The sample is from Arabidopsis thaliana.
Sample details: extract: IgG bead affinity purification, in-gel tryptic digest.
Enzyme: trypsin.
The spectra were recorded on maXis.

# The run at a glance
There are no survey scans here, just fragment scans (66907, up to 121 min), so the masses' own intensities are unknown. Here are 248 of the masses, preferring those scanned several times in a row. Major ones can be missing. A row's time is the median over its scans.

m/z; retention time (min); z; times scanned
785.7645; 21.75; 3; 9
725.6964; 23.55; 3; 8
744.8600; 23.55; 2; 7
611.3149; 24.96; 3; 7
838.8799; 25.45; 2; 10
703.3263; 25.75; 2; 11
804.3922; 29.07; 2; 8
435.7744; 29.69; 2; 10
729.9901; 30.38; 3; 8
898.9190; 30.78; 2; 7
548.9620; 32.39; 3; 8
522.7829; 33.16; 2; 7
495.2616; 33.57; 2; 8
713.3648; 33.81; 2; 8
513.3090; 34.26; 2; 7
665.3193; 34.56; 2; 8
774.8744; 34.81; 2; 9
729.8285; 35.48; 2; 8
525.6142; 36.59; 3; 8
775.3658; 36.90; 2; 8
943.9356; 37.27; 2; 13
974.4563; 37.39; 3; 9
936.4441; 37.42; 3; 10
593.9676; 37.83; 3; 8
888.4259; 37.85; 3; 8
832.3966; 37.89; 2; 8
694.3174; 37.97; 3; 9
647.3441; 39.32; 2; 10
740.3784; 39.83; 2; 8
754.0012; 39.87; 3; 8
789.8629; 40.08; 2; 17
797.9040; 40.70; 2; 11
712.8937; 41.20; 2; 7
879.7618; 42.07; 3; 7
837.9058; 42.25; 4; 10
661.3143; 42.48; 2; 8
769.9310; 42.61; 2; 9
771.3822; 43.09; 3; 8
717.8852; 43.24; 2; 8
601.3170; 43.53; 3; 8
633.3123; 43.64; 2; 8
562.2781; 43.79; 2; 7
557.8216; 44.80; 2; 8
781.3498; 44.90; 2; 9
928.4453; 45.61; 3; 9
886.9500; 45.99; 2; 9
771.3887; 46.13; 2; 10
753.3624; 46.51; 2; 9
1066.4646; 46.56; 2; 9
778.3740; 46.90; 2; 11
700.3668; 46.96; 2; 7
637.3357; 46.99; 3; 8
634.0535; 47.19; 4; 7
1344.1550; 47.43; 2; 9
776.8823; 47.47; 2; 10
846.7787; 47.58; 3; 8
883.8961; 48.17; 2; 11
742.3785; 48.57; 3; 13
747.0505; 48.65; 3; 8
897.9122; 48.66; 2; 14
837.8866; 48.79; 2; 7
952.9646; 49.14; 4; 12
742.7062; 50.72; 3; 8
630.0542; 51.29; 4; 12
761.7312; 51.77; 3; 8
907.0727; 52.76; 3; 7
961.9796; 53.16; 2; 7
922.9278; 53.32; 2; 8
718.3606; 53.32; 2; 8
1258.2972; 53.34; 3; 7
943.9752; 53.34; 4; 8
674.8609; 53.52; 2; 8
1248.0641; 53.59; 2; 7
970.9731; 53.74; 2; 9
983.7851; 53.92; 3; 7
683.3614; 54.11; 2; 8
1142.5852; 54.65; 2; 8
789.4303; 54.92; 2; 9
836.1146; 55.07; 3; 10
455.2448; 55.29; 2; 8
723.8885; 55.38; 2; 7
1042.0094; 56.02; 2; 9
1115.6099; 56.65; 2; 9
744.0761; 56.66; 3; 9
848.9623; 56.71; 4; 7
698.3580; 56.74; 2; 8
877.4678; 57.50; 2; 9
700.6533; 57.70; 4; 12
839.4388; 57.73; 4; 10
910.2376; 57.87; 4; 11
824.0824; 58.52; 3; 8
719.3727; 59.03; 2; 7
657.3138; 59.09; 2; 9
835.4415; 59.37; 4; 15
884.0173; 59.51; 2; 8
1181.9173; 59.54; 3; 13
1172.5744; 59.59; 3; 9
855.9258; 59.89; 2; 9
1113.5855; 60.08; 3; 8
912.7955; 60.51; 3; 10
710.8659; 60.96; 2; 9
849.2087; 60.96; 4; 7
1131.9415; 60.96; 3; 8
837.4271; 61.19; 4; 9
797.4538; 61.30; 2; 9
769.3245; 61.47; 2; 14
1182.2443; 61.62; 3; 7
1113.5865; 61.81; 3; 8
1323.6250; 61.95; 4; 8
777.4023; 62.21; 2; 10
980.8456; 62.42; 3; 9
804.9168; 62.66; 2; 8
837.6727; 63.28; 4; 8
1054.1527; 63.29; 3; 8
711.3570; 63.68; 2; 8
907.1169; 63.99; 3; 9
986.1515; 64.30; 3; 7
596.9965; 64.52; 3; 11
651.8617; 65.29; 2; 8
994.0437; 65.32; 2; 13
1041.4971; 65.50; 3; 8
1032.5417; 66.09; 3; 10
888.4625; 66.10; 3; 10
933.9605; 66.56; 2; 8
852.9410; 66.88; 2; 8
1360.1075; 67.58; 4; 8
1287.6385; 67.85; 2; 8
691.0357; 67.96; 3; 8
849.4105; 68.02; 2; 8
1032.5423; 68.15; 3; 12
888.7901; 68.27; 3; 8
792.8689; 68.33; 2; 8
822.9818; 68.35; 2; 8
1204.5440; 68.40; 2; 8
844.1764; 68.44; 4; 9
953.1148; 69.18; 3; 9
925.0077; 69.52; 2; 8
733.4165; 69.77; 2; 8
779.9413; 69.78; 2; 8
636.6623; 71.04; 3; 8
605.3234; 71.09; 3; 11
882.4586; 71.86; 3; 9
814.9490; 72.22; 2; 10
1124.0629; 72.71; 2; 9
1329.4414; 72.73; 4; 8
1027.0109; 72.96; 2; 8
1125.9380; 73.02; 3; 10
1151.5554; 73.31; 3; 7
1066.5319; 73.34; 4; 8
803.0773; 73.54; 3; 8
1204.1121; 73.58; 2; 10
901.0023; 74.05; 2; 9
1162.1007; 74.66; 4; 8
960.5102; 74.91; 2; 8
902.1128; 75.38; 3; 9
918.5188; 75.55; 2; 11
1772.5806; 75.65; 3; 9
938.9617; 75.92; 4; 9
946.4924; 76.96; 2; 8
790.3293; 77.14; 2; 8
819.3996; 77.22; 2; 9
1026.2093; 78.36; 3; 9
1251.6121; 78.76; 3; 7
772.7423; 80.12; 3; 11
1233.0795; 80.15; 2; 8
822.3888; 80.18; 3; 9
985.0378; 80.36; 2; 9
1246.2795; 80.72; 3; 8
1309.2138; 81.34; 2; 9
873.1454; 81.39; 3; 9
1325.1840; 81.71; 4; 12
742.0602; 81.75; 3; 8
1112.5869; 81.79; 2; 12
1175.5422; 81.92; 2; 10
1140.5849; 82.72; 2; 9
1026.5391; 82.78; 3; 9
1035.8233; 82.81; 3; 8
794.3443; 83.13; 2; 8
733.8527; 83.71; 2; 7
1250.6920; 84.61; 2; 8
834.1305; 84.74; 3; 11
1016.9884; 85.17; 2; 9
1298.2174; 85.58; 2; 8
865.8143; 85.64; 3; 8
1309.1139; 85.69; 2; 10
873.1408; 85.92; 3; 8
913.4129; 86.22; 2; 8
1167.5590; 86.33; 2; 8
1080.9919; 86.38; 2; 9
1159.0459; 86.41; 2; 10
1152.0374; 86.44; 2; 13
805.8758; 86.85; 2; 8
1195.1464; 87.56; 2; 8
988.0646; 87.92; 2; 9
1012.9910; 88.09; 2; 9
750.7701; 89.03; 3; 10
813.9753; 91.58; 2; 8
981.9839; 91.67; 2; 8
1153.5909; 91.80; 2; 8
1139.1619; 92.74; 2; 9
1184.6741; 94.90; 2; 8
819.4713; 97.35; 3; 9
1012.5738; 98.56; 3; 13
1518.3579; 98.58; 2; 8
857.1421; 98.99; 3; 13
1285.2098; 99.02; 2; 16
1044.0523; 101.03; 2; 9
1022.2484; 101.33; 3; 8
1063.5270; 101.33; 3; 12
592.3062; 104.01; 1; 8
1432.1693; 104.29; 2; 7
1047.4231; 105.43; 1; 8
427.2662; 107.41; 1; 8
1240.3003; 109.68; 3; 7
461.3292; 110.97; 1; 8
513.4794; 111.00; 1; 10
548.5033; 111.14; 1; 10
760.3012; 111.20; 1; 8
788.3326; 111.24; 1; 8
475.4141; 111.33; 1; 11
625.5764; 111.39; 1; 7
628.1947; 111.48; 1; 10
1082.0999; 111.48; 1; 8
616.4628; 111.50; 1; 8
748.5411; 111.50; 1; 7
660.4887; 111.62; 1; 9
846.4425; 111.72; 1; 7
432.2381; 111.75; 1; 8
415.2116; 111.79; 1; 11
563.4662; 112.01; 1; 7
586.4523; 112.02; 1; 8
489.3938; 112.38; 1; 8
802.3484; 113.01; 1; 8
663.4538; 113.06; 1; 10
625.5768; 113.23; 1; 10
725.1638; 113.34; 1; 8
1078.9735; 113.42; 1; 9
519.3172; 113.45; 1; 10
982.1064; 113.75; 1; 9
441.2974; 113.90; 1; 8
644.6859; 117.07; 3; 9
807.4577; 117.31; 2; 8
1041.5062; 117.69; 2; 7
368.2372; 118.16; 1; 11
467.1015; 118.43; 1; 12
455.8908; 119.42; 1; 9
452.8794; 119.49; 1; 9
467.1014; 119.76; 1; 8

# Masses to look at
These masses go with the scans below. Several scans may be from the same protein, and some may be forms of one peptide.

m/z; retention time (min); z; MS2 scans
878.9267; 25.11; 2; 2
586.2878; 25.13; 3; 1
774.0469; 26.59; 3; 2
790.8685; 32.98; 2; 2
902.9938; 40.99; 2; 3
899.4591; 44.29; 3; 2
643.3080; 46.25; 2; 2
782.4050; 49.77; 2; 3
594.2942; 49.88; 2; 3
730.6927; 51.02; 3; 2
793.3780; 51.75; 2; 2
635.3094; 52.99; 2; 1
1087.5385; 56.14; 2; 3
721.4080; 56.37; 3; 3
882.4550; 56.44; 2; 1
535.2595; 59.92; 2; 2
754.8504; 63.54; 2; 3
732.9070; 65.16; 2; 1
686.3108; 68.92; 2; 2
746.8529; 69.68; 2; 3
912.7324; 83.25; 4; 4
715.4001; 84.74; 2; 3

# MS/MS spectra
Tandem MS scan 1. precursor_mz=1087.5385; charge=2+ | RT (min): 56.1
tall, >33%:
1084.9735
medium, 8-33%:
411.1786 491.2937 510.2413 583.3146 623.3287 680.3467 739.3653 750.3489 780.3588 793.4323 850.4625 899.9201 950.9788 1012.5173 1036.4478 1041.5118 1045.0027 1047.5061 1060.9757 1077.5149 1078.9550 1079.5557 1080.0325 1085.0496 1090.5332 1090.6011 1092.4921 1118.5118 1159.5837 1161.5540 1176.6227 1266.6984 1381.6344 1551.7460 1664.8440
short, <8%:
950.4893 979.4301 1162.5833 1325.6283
Best candidate: SWHVLGLGYNPSISMDEIR - 0.99
Source protein: Galacturonosyltransferase 8 (GAUT8, Q9LSG3)
Peaks accounted for:
b4: 510.2413
y10: 1161.5540
y13-NH3(2+): 739.3653
b5: 623.3287
b3: 411.1786
b7: 793.4323
y9: 1047.5061
y14: 1551.7460
y6: 750.3489
b6: 680.3467
y12: 1381.6344
y15: 1664.8440
y17(2+): 950.9788
b8: 850.4625

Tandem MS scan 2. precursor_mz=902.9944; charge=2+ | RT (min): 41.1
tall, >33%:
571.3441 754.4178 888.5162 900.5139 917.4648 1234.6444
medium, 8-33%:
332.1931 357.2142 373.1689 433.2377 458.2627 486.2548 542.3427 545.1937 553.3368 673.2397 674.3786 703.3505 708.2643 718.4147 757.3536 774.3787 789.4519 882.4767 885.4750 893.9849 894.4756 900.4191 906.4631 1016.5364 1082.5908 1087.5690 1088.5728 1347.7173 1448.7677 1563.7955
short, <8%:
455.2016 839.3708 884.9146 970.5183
Best candidate: LKDTIFAVNEQLTNAK - 0.99
Source protein: Galacturonosyltransferase 8 (GAUT8, Q9LSG3)
Peaks accounted for:
y11: 1234.6444
b5: 571.3441
y8: 917.4648
b8: 888.5162
b7: 789.4519
y14: 1563.7955
y10+i: 1088.5728
b6: 718.4147
b3: 357.2142
y10: 1087.5690
y9: 1016.5364
y6: 674.3786
prec-H2O(2+): 893.9849
b4: 458.2627
prec-NH3(2+): 894.4756
y4: 433.2377
y12: 1347.7173
y3: 332.1931
b5-H2O: 553.3368
y13: 1448.7677

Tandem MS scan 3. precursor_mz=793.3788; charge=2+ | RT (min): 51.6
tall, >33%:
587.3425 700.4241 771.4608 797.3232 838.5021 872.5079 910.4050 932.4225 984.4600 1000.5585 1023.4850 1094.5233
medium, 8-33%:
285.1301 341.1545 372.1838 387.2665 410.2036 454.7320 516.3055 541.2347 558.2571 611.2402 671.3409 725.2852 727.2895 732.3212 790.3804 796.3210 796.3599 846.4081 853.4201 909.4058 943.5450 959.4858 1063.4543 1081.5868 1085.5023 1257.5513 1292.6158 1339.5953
Best candidate: FVYLMGADDVNVDK - 0.90
Source protein: NADH dehydrogenase [ubiquinone] iron-sulfur protein 1, mitochondrial (EMB1467, Q9FGI6)
Peaks accounted for:
y9: 932.4225
y10: 1063.4543
b3: 410.2036
y6-H2O: 671.3409
y12: 1339.5953

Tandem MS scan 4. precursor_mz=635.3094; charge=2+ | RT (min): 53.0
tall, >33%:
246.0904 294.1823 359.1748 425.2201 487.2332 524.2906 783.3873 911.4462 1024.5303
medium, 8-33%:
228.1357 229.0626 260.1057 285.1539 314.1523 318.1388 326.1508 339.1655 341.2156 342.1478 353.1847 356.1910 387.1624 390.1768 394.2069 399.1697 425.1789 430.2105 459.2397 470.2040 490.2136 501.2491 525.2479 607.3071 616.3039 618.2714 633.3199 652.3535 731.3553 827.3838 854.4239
Best candidate: MNLGAMQVMFK - 0.99
Source protein: Galacturonosyltransferase 8 (GAUT8, Q9LSG3)
Peaks accounted for:
y8: 911.4462
b2: 246.0904
y3: 425.2201
b5: 487.2332
y2: 294.1823
y9: 1024.5303
b3: 359.1748
y6: 783.3873
y4: 524.2906
y7: 854.4239
y5: 652.3535
b5-NH3: 470.2040
internal MQ: 260.1057
b6: 618.2714
b4-NH3: 399.1697
b2-NH3: 229.0626
b3-NH3: 342.1478
internal AMQV: 430.2105
internal NLG: 285.1539
internal MQVM: 490.2136
internal NLGA: 356.1910
internal NL: 228.1357
b8-H2O: 827.3838
a5: 459.2397

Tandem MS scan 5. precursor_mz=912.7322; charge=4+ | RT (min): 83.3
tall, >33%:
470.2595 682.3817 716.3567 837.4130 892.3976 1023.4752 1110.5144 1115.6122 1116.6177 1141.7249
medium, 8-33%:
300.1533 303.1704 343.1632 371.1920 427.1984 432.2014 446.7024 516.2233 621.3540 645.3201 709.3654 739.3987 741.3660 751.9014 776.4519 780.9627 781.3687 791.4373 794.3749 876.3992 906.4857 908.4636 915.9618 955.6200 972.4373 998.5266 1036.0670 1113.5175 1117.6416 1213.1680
Best candidate: DALAVVGDIIHQVKPDEIVGVAGQLSDAESMMVLK - 0.90
Source protein: NADH dehydrogenase [ubiquinone] iron-sulfur protein 1, mitochondrial (EMB1467, Q9FGI6)
Peaks accounted for:
y10: 1110.5144
y9: 1023.4752
y7: 837.4130
b5: 470.2595
b3: 300.1533
b4: 371.1920
y18-NH3(2+): 915.9618
b8: 741.3660
y8: 908.4636
y5: 621.3540
y15-NH3(2+): 781.3687
b24(2+): 1213.1680
b19-NH3(2+): 998.5266

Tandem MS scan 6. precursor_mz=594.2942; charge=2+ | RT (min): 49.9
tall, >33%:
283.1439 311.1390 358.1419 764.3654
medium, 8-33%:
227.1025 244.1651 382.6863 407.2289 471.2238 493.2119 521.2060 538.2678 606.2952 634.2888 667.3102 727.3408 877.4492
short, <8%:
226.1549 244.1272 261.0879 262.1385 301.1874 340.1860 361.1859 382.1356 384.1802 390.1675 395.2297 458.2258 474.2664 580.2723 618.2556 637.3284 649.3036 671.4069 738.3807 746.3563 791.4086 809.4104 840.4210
Best candidate: FYLPEMYPK - 0.99
Source protein: Galacturonosyltransferase 8 (GAUT8, Q9LSG3) (or a close relative)
Peaks accounted for:
a2: 283.1439
y6: 764.3654
internal PEM: 358.1419
b2: 311.1390
y2: 244.1651
internal PEMY: 521.2060
internal PE: 227.1025
y4: 538.2678
y3: 407.2289
y7: 877.4492
y5: 667.3102
y6(2+): 382.6863
internal LPEM: 471.2238
internal LPE: 340.1860
y2-H2O: 226.1549
internal EM: 261.0879
y5-H2O: 649.3036
internal PEMYP: 618.2556
y6-H2O: 746.3563

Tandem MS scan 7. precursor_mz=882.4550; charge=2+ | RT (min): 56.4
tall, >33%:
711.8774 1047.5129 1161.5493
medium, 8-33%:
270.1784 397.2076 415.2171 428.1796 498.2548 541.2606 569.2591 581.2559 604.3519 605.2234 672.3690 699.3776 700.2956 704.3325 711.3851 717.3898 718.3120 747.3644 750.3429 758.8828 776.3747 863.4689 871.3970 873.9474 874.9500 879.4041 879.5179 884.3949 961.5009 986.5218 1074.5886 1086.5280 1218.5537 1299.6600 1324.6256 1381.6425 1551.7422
Compared with scan 1, this peptide measures about 410.17 Da lighter. The peaks in common include that scan's y6, y9, y10, y12 and y14. Moved by the same mass: that scan's b6 to 270.1784 (b3 here).
Best candidate: VLGLGYNPSISMDEIR - 0.90
Source protein: Galacturonosyltransferase 8 (GAUT8, Q9LSG3)
Peaks accounted for:
y9: 1047.5129
y10: 1161.5493
y6: 750.3429
b7: 717.3898
prec-NH3(2+): 873.9474
b7-H2O: 699.3776
y12: 1381.6425
y11: 1324.6256
b3: 270.1784
y14: 1551.7422
y14(2+): 776.3747

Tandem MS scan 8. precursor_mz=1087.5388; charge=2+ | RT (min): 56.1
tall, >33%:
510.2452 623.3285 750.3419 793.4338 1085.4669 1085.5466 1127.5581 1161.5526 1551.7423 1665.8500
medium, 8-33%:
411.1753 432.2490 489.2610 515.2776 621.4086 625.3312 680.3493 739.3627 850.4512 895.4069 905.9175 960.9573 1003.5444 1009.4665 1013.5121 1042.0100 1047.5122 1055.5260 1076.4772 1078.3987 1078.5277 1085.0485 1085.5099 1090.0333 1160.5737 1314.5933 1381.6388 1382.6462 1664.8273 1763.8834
The same precursor as scan 1 and at about the same time. Recurring here: that scan's b7, b8, y6, y9, y10, y12, y14 and y15.
Best candidate: SWHVLGLGYNPSISMDEIR - 0.99
Source protein: Galacturonosyltransferase 8 (GAUT8, Q9LSG3)
Peaks accounted for:
y10: 1161.5526
b7: 793.4338
y6: 750.3419
b5: 623.3285
b4: 510.2452
y14: 1551.7423
b10: 1127.5581
y12+i: 1382.6462
b3: 411.1753
prec-H2O(2+): 1078.5277
y16: 1763.8834
b9: 1013.5121
y9: 1047.5122
y15: 1664.8273
b8: 850.4512
y12: 1381.6388
b6: 680.3493

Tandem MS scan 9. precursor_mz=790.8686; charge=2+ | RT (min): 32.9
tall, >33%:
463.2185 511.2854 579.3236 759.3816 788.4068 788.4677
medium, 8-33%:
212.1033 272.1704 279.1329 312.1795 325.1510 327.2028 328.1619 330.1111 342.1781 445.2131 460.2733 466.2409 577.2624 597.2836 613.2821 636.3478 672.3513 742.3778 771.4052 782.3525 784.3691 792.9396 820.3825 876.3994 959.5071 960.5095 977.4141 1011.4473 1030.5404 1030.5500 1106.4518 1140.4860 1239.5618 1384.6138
Best candidate: VNGAVETC[+57.0215]FGSFHR - 0.90
Source protein: Galacturonosyltransferase 8 (GAUT8, Q9LSG3) (or a close relative)
Peaks accounted for:
y8: 1011.4473
y10: 1239.5618
y9: 1140.4860
b4: 342.1781
b4-NH3: 325.1510
prec-NH3(2+): 782.3525
y2: 312.1795

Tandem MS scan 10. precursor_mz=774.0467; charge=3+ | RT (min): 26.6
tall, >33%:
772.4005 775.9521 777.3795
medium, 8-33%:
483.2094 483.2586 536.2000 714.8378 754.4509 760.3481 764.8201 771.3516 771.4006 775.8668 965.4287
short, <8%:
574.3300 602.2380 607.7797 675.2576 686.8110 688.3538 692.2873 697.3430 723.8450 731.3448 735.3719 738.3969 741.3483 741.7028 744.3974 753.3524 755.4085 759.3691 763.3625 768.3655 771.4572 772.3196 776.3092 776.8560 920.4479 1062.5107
Best candidate: unknown

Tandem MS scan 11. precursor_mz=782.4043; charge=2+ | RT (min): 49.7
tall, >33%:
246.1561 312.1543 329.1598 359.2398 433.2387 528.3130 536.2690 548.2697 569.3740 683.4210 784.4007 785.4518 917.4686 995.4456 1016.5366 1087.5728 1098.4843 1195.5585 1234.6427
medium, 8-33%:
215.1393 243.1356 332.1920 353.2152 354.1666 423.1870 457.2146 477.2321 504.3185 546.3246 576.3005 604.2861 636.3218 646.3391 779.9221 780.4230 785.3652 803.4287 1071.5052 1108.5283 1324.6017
Relative to scan 2, this peptide measures about 241.18 Da lighter. Recurring here: scan 2's y3, y4, y8, y9, y10 and y11. Moved by the same mass: scan 2's b6 to 477.2321 (b4 here), b7 to 548.2697 (b5 here).
Best candidate: DTIFAVNEQLTNAK - 0.99
Source protein: Galacturonosyltransferase 8 (GAUT8, Q9LSG3)
Peaks accounted for:
y8: 917.4686
y10: 1087.5728
y11: 1234.6427
b3-H2O: 312.1543
y4: 433.2387
y9: 1016.5366
b5: 548.2697
y5-H2O: 528.3130
y7: 803.4287
y3: 332.1920
b4: 477.2321
y5: 546.3246

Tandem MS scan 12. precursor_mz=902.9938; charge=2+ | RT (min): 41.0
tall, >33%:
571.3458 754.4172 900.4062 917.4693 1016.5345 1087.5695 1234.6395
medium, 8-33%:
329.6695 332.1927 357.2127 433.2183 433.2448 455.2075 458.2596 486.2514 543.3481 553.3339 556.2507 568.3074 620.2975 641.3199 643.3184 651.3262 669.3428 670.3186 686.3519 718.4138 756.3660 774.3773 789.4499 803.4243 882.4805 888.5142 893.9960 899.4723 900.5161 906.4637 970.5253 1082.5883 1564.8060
The same precursor as scan 2 and at about the same time. The peaks in common include that scan's b7, b8, y3, y4, y8, y9, y10 and y11.
Best candidate: LKDTIFAVNEQLTNAK - 0.99
Source protein: Galacturonosyltransferase 8 (GAUT8, Q9LSG3)
Peaks accounted for:
y11: 1234.6395
y10: 1087.5695
b5: 571.3458
y9: 1016.5345
y8: 917.4693
b4: 458.2596
b8: 888.5142
b6: 718.4138
b5-H2O: 553.3339
b7: 789.4499
y7: 803.4243
b3: 357.2127
y3: 332.1927
a5: 543.3481
y4: 433.2448
prec-H2O(2+): 893.9960

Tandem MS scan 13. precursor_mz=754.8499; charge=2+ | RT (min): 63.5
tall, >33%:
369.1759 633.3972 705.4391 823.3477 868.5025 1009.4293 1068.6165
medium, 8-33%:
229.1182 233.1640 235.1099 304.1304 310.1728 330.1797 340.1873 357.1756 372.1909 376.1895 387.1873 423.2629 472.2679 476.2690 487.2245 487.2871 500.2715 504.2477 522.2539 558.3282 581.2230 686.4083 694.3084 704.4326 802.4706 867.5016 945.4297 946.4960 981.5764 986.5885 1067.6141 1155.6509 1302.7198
Best candidate: DLTGLWEIDM[+15.9949]DGK - 0.99
Source protein: Galacturonosyltransferase 8 (GAUT8, Q9LSG3)
Peaks accounted for:
y8: 1009.4293
b4-H2O: 369.1759
y7: 823.3477
y6: 694.3084
b2: 229.1182
y5: 581.2230
b4: 387.1873
y8-CH4SO: 945.4297
b5: 500.2715

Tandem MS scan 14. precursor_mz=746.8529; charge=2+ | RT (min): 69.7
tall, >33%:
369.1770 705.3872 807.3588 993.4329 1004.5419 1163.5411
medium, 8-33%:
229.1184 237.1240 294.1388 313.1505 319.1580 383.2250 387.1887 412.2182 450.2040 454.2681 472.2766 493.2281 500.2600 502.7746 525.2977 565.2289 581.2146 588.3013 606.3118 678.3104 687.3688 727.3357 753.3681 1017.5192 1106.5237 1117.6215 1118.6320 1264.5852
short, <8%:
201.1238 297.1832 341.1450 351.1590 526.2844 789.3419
Against scan 13, this peptide measures about 15.99 Da lighter. Shared peaks include that scan's b2 and b4. Shifted by that mass: that scan's y5 to 565.2289, y6 to 678.3104, y7 to 807.3588, y8 to 993.4329.
Best candidate: DLTGLWEIDMDGK - 0.99
Source protein: Galacturonosyltransferase 8 (GAUT8, Q9LSG3)
Peaks accounted for:
y8: 993.4329
b4-H2O: 369.1770
y7: 807.3588
y10: 1163.5411
y6: 678.3104
b4: 387.1887
y5: 565.2289
y9: 1106.5237
y3: 319.1580
b2: 229.1184
y4: 450.2040
y11: 1264.5852
a2: 201.1238
y7-H2O: 789.3419

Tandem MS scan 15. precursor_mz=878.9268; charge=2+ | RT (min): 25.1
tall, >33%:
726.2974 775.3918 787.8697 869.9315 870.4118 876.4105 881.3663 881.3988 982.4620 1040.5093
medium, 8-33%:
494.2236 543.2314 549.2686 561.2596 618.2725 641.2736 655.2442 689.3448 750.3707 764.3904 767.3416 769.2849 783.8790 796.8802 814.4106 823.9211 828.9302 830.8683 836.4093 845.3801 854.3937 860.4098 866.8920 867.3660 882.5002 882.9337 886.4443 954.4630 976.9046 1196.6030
Best candidate: SSTGLDGVHQPVTESSR - 0.90
Source protein: Ubiquitin-like domain-containing protein (C24_LOCUS23158, A0A5S9Y728)
Peaks accounted for:
y7: 775.3918
b10: 982.4620
y9: 1040.5093
prec-H2O(2+): 869.9315
prec-NH3(2+): 870.4118
b7: 618.2725
b6-H2O: 543.2314
a10: 954.4630
b6: 561.2596
y11: 1196.6030
b9: 854.3937

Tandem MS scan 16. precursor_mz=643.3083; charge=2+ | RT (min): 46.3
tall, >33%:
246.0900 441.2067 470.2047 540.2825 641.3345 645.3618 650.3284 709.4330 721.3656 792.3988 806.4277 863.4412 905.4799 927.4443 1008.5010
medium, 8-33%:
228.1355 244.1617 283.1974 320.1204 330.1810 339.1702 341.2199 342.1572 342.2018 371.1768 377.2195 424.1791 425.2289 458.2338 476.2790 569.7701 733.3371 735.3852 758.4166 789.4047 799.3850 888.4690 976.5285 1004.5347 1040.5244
Relative to scan 4, this peptide measures about 16.00 Da heavier. The peaks in common include scan 4's b2. Moved by the same mass: that scan's y4 to 540.2825, y6 to 799.3850, y8 to 927.4443, y9 to 1040.5244.
Best candidate: MNLGAMQVM[+15.9949]FK - 0.85
Source protein: Galacturonosyltransferase 8 (GAUT8, Q9LSG3)
Peaks accounted for:
y8-CH4SO: 863.4412
b2: 246.0900
y4: 540.2825
y8: 927.4443
b5-NH3: 470.2047
y3-CH4SO: 377.2195
y6: 799.3850
y6-CH4SO: 735.3852
y9-CH4SO: 976.5285
y9: 1040.5244

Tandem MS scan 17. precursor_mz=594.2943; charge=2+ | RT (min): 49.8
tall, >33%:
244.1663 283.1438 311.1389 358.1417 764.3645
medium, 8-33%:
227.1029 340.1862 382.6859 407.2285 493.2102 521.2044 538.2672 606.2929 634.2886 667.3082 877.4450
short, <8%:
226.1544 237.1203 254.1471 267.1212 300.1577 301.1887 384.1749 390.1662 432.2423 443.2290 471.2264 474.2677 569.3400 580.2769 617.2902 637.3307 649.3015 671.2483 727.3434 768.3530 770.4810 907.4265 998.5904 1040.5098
Same precursor as scan 6 and at about the same time. Recurring here: scan 6's b2, y2, y3, y4, y5, y6, y6(2+) and y7.
Best candidate: FYLPEMYPK - 0.99
Source protein: Galacturonosyltransferase 8 (GAUT8, Q9LSG3) (or a close relative)
Peaks accounted for:
a2: 283.1438
internal PEM: 358.1417
y6: 764.3645
b2: 311.1389
y2: 244.1663
internal PE: 227.1029
internal PEMY: 521.2044
y3: 407.2285
y7: 877.4450
y6(2+): 382.6859
y4: 538.2672
y5: 667.3082
internal LPE: 340.1862
internal LPEM: 471.2264
y2-H2O: 226.1544
y5-H2O: 649.3015
y8: 1040.5098

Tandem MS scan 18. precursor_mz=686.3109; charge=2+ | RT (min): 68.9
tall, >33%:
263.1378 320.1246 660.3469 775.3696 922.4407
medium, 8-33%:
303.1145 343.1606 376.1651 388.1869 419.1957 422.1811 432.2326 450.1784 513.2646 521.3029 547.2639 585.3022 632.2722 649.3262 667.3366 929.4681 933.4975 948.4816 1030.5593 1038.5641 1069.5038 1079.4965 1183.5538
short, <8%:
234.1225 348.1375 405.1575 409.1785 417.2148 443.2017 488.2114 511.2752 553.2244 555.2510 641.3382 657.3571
Best candidate: GMNFFDLDAWR - 0.99
Source protein: Galacturonosyltransferase 8 (GAUT8, Q9LSG3)
Peaks accounted for:
y7: 922.4407
y6: 775.3696
y5: 660.3469
y3: 432.2326
y4: 547.2639
y8: 1069.5038
a4: 422.1811
y6(2+): 388.1869
b4: 450.1784
b3: 303.1145
y9: 1183.5538

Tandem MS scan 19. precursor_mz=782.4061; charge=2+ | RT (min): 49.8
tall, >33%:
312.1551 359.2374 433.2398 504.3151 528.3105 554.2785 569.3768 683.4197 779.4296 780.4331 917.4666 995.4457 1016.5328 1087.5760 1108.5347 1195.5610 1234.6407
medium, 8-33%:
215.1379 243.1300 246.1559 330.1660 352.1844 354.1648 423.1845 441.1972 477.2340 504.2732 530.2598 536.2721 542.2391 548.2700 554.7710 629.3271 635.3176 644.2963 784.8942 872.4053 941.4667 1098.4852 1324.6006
Same precursor as scan 11 and at about the same time. The peaks in common include that scan's b4, b5, y4, y8, y9, y10 and y11.
Best candidate: DTIFAVNEQLTNAK - 0.90
Source protein: Galacturonosyltransferase 8 (GAUT8, Q9LSG3)
Peaks accounted for:
y8: 917.4666
y9: 1016.5328
b3-H2O: 312.1551
y11: 1234.6407
y4: 433.2398
y10: 1087.5760
y5-H2O: 528.3105
b5: 548.2700
b5-H2O: 530.2598
b3: 330.1660
b4: 477.2340
b8-H2O: 872.4053
b6-H2O: 629.3271

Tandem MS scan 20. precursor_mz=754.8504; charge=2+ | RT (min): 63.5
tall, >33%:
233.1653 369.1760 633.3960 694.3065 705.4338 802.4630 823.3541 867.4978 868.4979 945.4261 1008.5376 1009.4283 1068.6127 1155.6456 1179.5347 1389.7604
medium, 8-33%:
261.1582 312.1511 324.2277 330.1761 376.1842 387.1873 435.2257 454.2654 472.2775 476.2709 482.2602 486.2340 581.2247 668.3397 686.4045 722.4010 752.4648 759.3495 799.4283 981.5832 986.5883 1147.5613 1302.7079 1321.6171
The same precursor as scan 13 and at about the same time. The peaks in common include that scan's b4, y5, y6, y7 and y8.
Best candidate: DLTGLWEIDM[+15.9949]DGK - 0.99
Source protein: Galacturonosyltransferase 8 (GAUT8, Q9LSG3)
Peaks accounted for:
y8: 1009.4283
y7: 823.3541
y6: 694.3065
b4-H2O: 369.1760
y10: 1179.5347
y8-CH4SO: 945.4261
y5: 581.2247
y7-CH4SO: 759.3495
b6-H2O: 668.3397
b4: 387.1873
b5-H2O: 482.2602
internal GLWE: 486.2340

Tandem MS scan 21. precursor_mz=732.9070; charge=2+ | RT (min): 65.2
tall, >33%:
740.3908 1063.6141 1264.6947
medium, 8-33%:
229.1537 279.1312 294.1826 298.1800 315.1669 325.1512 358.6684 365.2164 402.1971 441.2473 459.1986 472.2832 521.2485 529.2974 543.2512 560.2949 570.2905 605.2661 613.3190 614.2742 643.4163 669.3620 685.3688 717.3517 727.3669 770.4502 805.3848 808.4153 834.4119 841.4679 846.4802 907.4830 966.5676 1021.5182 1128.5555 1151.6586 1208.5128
Best candidate: SLNSPLLAVEFFK - 0.99
Source protein: Pentatricopeptide repeat-containing protein At1g51965, mitochondrial (At1g51965, Q9ZU27)
Peaks accounted for:
y9: 1063.6141
y6: 740.3908
y11: 1264.6947
b4: 402.1971
y3: 441.2473
b3: 315.1669
y8: 966.5676
y4: 570.2905
y2: 294.1826
y5: 669.3620

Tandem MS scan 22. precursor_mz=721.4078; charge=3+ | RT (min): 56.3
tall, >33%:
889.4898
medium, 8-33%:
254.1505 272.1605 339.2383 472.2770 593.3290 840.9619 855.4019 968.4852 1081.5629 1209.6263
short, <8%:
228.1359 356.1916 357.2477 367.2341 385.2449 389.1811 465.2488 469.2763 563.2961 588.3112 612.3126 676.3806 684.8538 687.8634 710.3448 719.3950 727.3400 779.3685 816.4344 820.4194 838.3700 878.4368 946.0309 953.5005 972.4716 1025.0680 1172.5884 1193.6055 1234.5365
Best candidate: LGTLPPGLITFYSTTKPLDK - 0.90
Source protein: Galacturonosyltransferase 8 (GAUT8, Q9LSG3)
Peaks accounted for:
internal KPL: 339.2383
y15(2+): 840.9619
b3: 272.1605
y4: 472.2770
b3-H2O: 254.1505
b4-H2O: 367.2341
a4: 357.2477
y19(2+): 1025.0680
b4: 385.2449
y17(2+): 946.0309

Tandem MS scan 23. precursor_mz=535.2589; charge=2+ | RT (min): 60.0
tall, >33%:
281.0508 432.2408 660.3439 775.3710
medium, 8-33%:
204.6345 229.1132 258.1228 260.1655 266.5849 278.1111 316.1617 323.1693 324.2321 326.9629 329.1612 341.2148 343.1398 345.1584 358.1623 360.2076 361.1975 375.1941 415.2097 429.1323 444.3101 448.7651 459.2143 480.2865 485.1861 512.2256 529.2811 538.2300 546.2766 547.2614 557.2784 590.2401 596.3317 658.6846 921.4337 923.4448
Against scan 18, the neutral mass is about 302.10 Da lighter. Recurring here: scan 18's y4, y5 and y6.
Best candidate: FFDLDAWR - 0.99
Source protein: Galacturonosyltransferase 8 (GAUT8, Q9LSG3)
Peaks accounted for:
y6: 775.3710
y5: 660.3439
y4: 547.2614
y3-NH3: 415.2097
y2: 361.1975

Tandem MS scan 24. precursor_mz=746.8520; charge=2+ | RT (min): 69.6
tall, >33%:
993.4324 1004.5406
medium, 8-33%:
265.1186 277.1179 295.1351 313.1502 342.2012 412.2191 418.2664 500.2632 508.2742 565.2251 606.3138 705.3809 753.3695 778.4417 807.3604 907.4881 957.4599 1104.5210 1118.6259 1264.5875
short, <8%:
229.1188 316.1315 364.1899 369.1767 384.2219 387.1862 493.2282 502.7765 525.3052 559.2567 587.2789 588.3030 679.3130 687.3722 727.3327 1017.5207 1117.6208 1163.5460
Same precursor as scan 14 and at about the same time. Recurring here: scan 14's b2, b4, y5, y7, y8, y10 and y11.
Best candidate: DLTGLWEIDMDGK - 0.99
Source protein: Galacturonosyltransferase 8 (GAUT8, Q9LSG3)
Peaks accounted for:
y8: 993.4324
y7: 807.3604
b5: 500.2632
y5: 565.2251
y11: 1264.5875
y10: 1163.5460
b4-H2O: 369.1767
b2: 229.1188
b4: 387.1862

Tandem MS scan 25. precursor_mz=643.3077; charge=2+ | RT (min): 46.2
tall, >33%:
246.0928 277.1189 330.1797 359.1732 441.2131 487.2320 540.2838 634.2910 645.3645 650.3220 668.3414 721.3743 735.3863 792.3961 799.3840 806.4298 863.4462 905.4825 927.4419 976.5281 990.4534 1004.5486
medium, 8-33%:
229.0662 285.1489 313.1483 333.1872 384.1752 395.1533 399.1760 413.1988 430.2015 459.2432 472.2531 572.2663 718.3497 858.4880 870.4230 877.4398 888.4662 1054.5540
The same precursor as scan 16 and at about the same time. Recurring here: scan 16's b2, y4, y6 and y8.
Best candidate: MNLGAMQVM[+15.9949]FK - 0.99
Source protein: Galacturonosyltransferase 8 (GAUT8, Q9LSG3)
Peaks accounted for:
y8-CH4SO: 863.4462
b2: 246.0928
y8: 927.4419
y6: 799.3840
y4: 540.2838
y3: 441.2131
y5: 668.3414
b5: 487.2320
y9-CH4SO: 976.5281
b3: 359.1732
y6-CH4SO: 735.3863
y7: 870.4230
b2-NH3: 229.0662

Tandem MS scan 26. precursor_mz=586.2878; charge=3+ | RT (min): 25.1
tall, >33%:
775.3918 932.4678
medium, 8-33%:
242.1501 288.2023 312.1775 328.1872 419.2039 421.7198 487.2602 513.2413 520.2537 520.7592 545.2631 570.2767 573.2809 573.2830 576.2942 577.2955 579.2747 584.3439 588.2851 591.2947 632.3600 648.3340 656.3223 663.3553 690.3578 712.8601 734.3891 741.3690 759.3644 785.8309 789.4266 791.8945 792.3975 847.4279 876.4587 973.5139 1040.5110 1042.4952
Best candidate: SSTGLDGVHQPVTESSR - 0.90
Source protein: Ubiquitin-like domain-containing protein (C24_LOCUS23158, A0A5S9Y728)
Peaks accounted for:
y7: 775.3918
y14(2+): 741.3690
y5: 579.2747
y9(2+): 520.7592
y13(2+): 712.8601
y12(2+): 656.3223
y15(2+)+i: 792.3975
y15(2+): 791.8945
y9: 1040.5110

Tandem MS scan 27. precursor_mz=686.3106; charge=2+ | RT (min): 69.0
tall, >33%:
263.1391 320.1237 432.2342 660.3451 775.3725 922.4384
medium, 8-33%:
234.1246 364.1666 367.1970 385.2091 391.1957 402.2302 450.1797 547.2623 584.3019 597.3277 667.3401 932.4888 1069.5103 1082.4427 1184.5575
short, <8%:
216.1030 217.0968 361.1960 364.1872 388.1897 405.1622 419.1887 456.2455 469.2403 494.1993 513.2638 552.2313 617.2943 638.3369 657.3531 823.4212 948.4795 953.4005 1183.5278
The same precursor as scan 18 and at about the same time. Shared peaks include scan 18's b4, y3, y4, y5, y6, y6(2+), y7 and y8.
Best candidate: GMNFFDLDAWR - 0.99
Source protein: Galacturonosyltransferase 8 (GAUT8, Q9LSG3)
Peaks accounted for:
y7: 922.4384
y6: 775.3725
y5: 660.3451
y3: 432.2342
y4: 547.2623
y8: 1069.5103
b4: 450.1797
y6(2+): 388.1897
y2: 361.1960

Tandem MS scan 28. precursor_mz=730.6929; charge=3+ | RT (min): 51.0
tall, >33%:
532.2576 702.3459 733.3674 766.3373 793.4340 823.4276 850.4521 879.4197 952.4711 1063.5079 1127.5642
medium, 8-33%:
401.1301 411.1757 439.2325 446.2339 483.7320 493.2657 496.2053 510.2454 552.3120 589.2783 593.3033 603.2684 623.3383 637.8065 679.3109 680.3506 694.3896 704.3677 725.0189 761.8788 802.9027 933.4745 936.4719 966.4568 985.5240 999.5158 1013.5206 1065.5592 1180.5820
Against scan 8, the neutral mass is about 15.99 Da heavier. Recurring here: scan 8's b3, b4, b6, b7, b8, b9 and b10. Moved by the same mass: scan 8's y6 to 766.3373, y9 to 1063.5079.
Best candidate: SWHVLGLGYNPSISM[+15.9949]DEIR - 0.99
Source protein: Galacturonosyltransferase 8 (GAUT8, Q9LSG3)
Peaks accounted for:
y6: 766.3373
y9(2+): 532.2576
y9: 1063.5079
b10: 1127.5642
b8: 850.4521
y7: 879.4197
b7: 793.4340
y6-CH4SO: 702.3459
b3: 411.1757
b4: 510.2454
y8: 966.4568
y9-CH4SO: 999.5158
b6: 680.3506
a9: 985.5240
y10(2+): 589.2783
y5: 679.3109
prec-NH3(3+): 725.0189
b9: 1013.5206
y8(2+): 483.7320

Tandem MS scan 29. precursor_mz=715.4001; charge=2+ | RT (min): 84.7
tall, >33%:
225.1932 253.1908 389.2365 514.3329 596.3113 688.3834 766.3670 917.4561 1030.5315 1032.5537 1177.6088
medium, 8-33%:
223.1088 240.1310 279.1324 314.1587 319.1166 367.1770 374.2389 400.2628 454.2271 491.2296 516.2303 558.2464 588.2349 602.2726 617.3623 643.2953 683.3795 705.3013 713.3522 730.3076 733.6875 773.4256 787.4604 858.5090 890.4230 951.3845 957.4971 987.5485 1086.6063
Best candidate: [+26.0157]-ILFLDDDVVVQK - 0.35
Source protein: Galacturonosyltransferase 8 (GAUT8, Q9LSG3) (or a close relative), if the peptide is right
Peaks accounted for:
y10: 1177.6088
y9: 1030.5315
b2: 253.1908
a2: 225.1932
y8: 917.4561
b8: 957.4971
y3: 374.2389
b3: 400.2628

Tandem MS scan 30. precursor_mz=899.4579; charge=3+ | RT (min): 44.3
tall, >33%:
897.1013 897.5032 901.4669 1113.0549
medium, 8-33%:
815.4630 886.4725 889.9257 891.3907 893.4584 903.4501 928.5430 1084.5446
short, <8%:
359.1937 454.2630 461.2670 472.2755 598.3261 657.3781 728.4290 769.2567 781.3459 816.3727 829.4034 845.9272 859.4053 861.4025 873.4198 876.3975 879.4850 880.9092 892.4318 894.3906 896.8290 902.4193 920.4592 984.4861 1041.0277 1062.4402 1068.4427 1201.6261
Best candidate: LGTSIGSLQAGTAHSNPFAGQSLASAPR - 0.90
Source protein: Ubiquitin-like domain-containing protein (C24_LOCUS23158, A0A5S9Y728)
Peaks accounted for:
y23(2+): 1113.0549
prec-H2O(3+): 893.4584
y22(2+): 1084.5446
y9: 886.4725
b4: 359.1937
y12: 1201.6261
b5-H2O: 454.2630
y20(2+): 984.4861
y19(2+): 920.4592
y21(2+): 1041.0277
b5: 472.2755

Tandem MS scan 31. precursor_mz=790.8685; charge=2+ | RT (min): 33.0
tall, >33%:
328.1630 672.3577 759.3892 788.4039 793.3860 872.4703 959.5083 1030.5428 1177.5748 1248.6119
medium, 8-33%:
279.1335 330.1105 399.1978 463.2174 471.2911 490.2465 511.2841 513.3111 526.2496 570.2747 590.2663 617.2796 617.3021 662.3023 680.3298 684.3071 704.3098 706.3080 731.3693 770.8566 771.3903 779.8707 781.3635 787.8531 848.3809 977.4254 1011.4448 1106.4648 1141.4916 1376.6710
Best candidate: VNGAVETC[+57.0215]FGSFHR - 0.60
Source protein: Galacturonosyltransferase 8 (GAUT8, Q9LSG3) (or a close relative), if the peptide is right
Peaks accounted for:
y12(2+): 684.3071
y8: 1011.4448

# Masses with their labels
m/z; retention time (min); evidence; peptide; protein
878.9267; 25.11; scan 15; SSTGLDGVHQPVTESSR; Ubiquitin-like domain-containing protein (A0A5S9Y728)
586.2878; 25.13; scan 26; SSTGLDGVHQPVTESSR; Ubiquitin-like domain-containing protein (A0A5S9Y728)
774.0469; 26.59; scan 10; unknown; -
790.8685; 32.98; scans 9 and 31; VNGAVETC[+57.0215]FGSFHR; GAUT8 (or a close relative)
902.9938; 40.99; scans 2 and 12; LKDTIFAVNEQLTNAK; GAUT8
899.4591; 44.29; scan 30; LGTSIGSLQAGTAHSNPFAGQSLASAPR; Ubiquitin-like domain-containing protein (A0A5S9Y728)
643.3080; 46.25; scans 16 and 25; MNLGAMQVM[+15.9949]FK; GAUT8
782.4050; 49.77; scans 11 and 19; DTIFAVNEQLTNAK; GAUT8
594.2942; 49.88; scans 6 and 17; FYLPEMYPK; GAUT8 (or a close relative)
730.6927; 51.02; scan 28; SWHVLGLGYNPSISM[+15.9949]DEIR; GAUT8
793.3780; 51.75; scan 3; FVYLMGADDVNVDK; EMB1467
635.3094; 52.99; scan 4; MNLGAMQVMFK; GAUT8
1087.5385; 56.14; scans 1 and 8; SWHVLGLGYNPSISMDEIR; GAUT8
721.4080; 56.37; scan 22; LGTLPPGLITFYSTTKPLDK; GAUT8
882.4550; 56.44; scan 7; VLGLGYNPSISMDEIR; GAUT8
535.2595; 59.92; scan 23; FFDLDAWR; GAUT8
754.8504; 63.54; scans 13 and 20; DLTGLWEIDM[+15.9949]DGK; GAUT8
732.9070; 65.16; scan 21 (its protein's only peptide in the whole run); SLNSPLLAVEFFK; At1g51965 (rests on one peptide)
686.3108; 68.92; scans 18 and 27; GMNFFDLDAWR; GAUT8
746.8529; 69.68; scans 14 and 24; DLTGLWEIDMDGK; GAUT8
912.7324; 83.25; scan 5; DALAVVGDIIHQVKPDEIVGVAGQLSDAESMMVLK; EMB1467
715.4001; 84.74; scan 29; [+26.0157]-ILFLDDDVVVQK (only a guess); GAUT8 (or a close relative), if the peptide is right

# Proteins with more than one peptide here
- Scans 1, 2, 4, 6, 7, 8, 9, 11, 12, 13, 14, 16, 17, 18, 19, 20, 22, 23, 24, 25, 27 and 28: 11 peptides of Galacturonosyltransferase 8 (GAUT8, Q9LSG3). These scans cover residues 181-196, 287-297, 368-376, 392-418, 444-454 and 477-515 of its 559 residues. 2 of the peptides could also come from a close relative. Scans 29 and 31 may belong here too.
- Scans 3 and 5: 2 peptides of NADH dehydrogenase [ubiquinone] iron-sulfur protein 1, mitochondrial (EMB1467, Q9FGI6). These scans cover residues 363-397 and 580-593 of its 748 residues.
- Scans 15, 26 and 30: 2 peptides of Ubiquitin-like domain-containing protein (C24_LOCUS23158, A0A5S9Y728). These scans cover residues 399-426 and 503-519 of its 671 residues.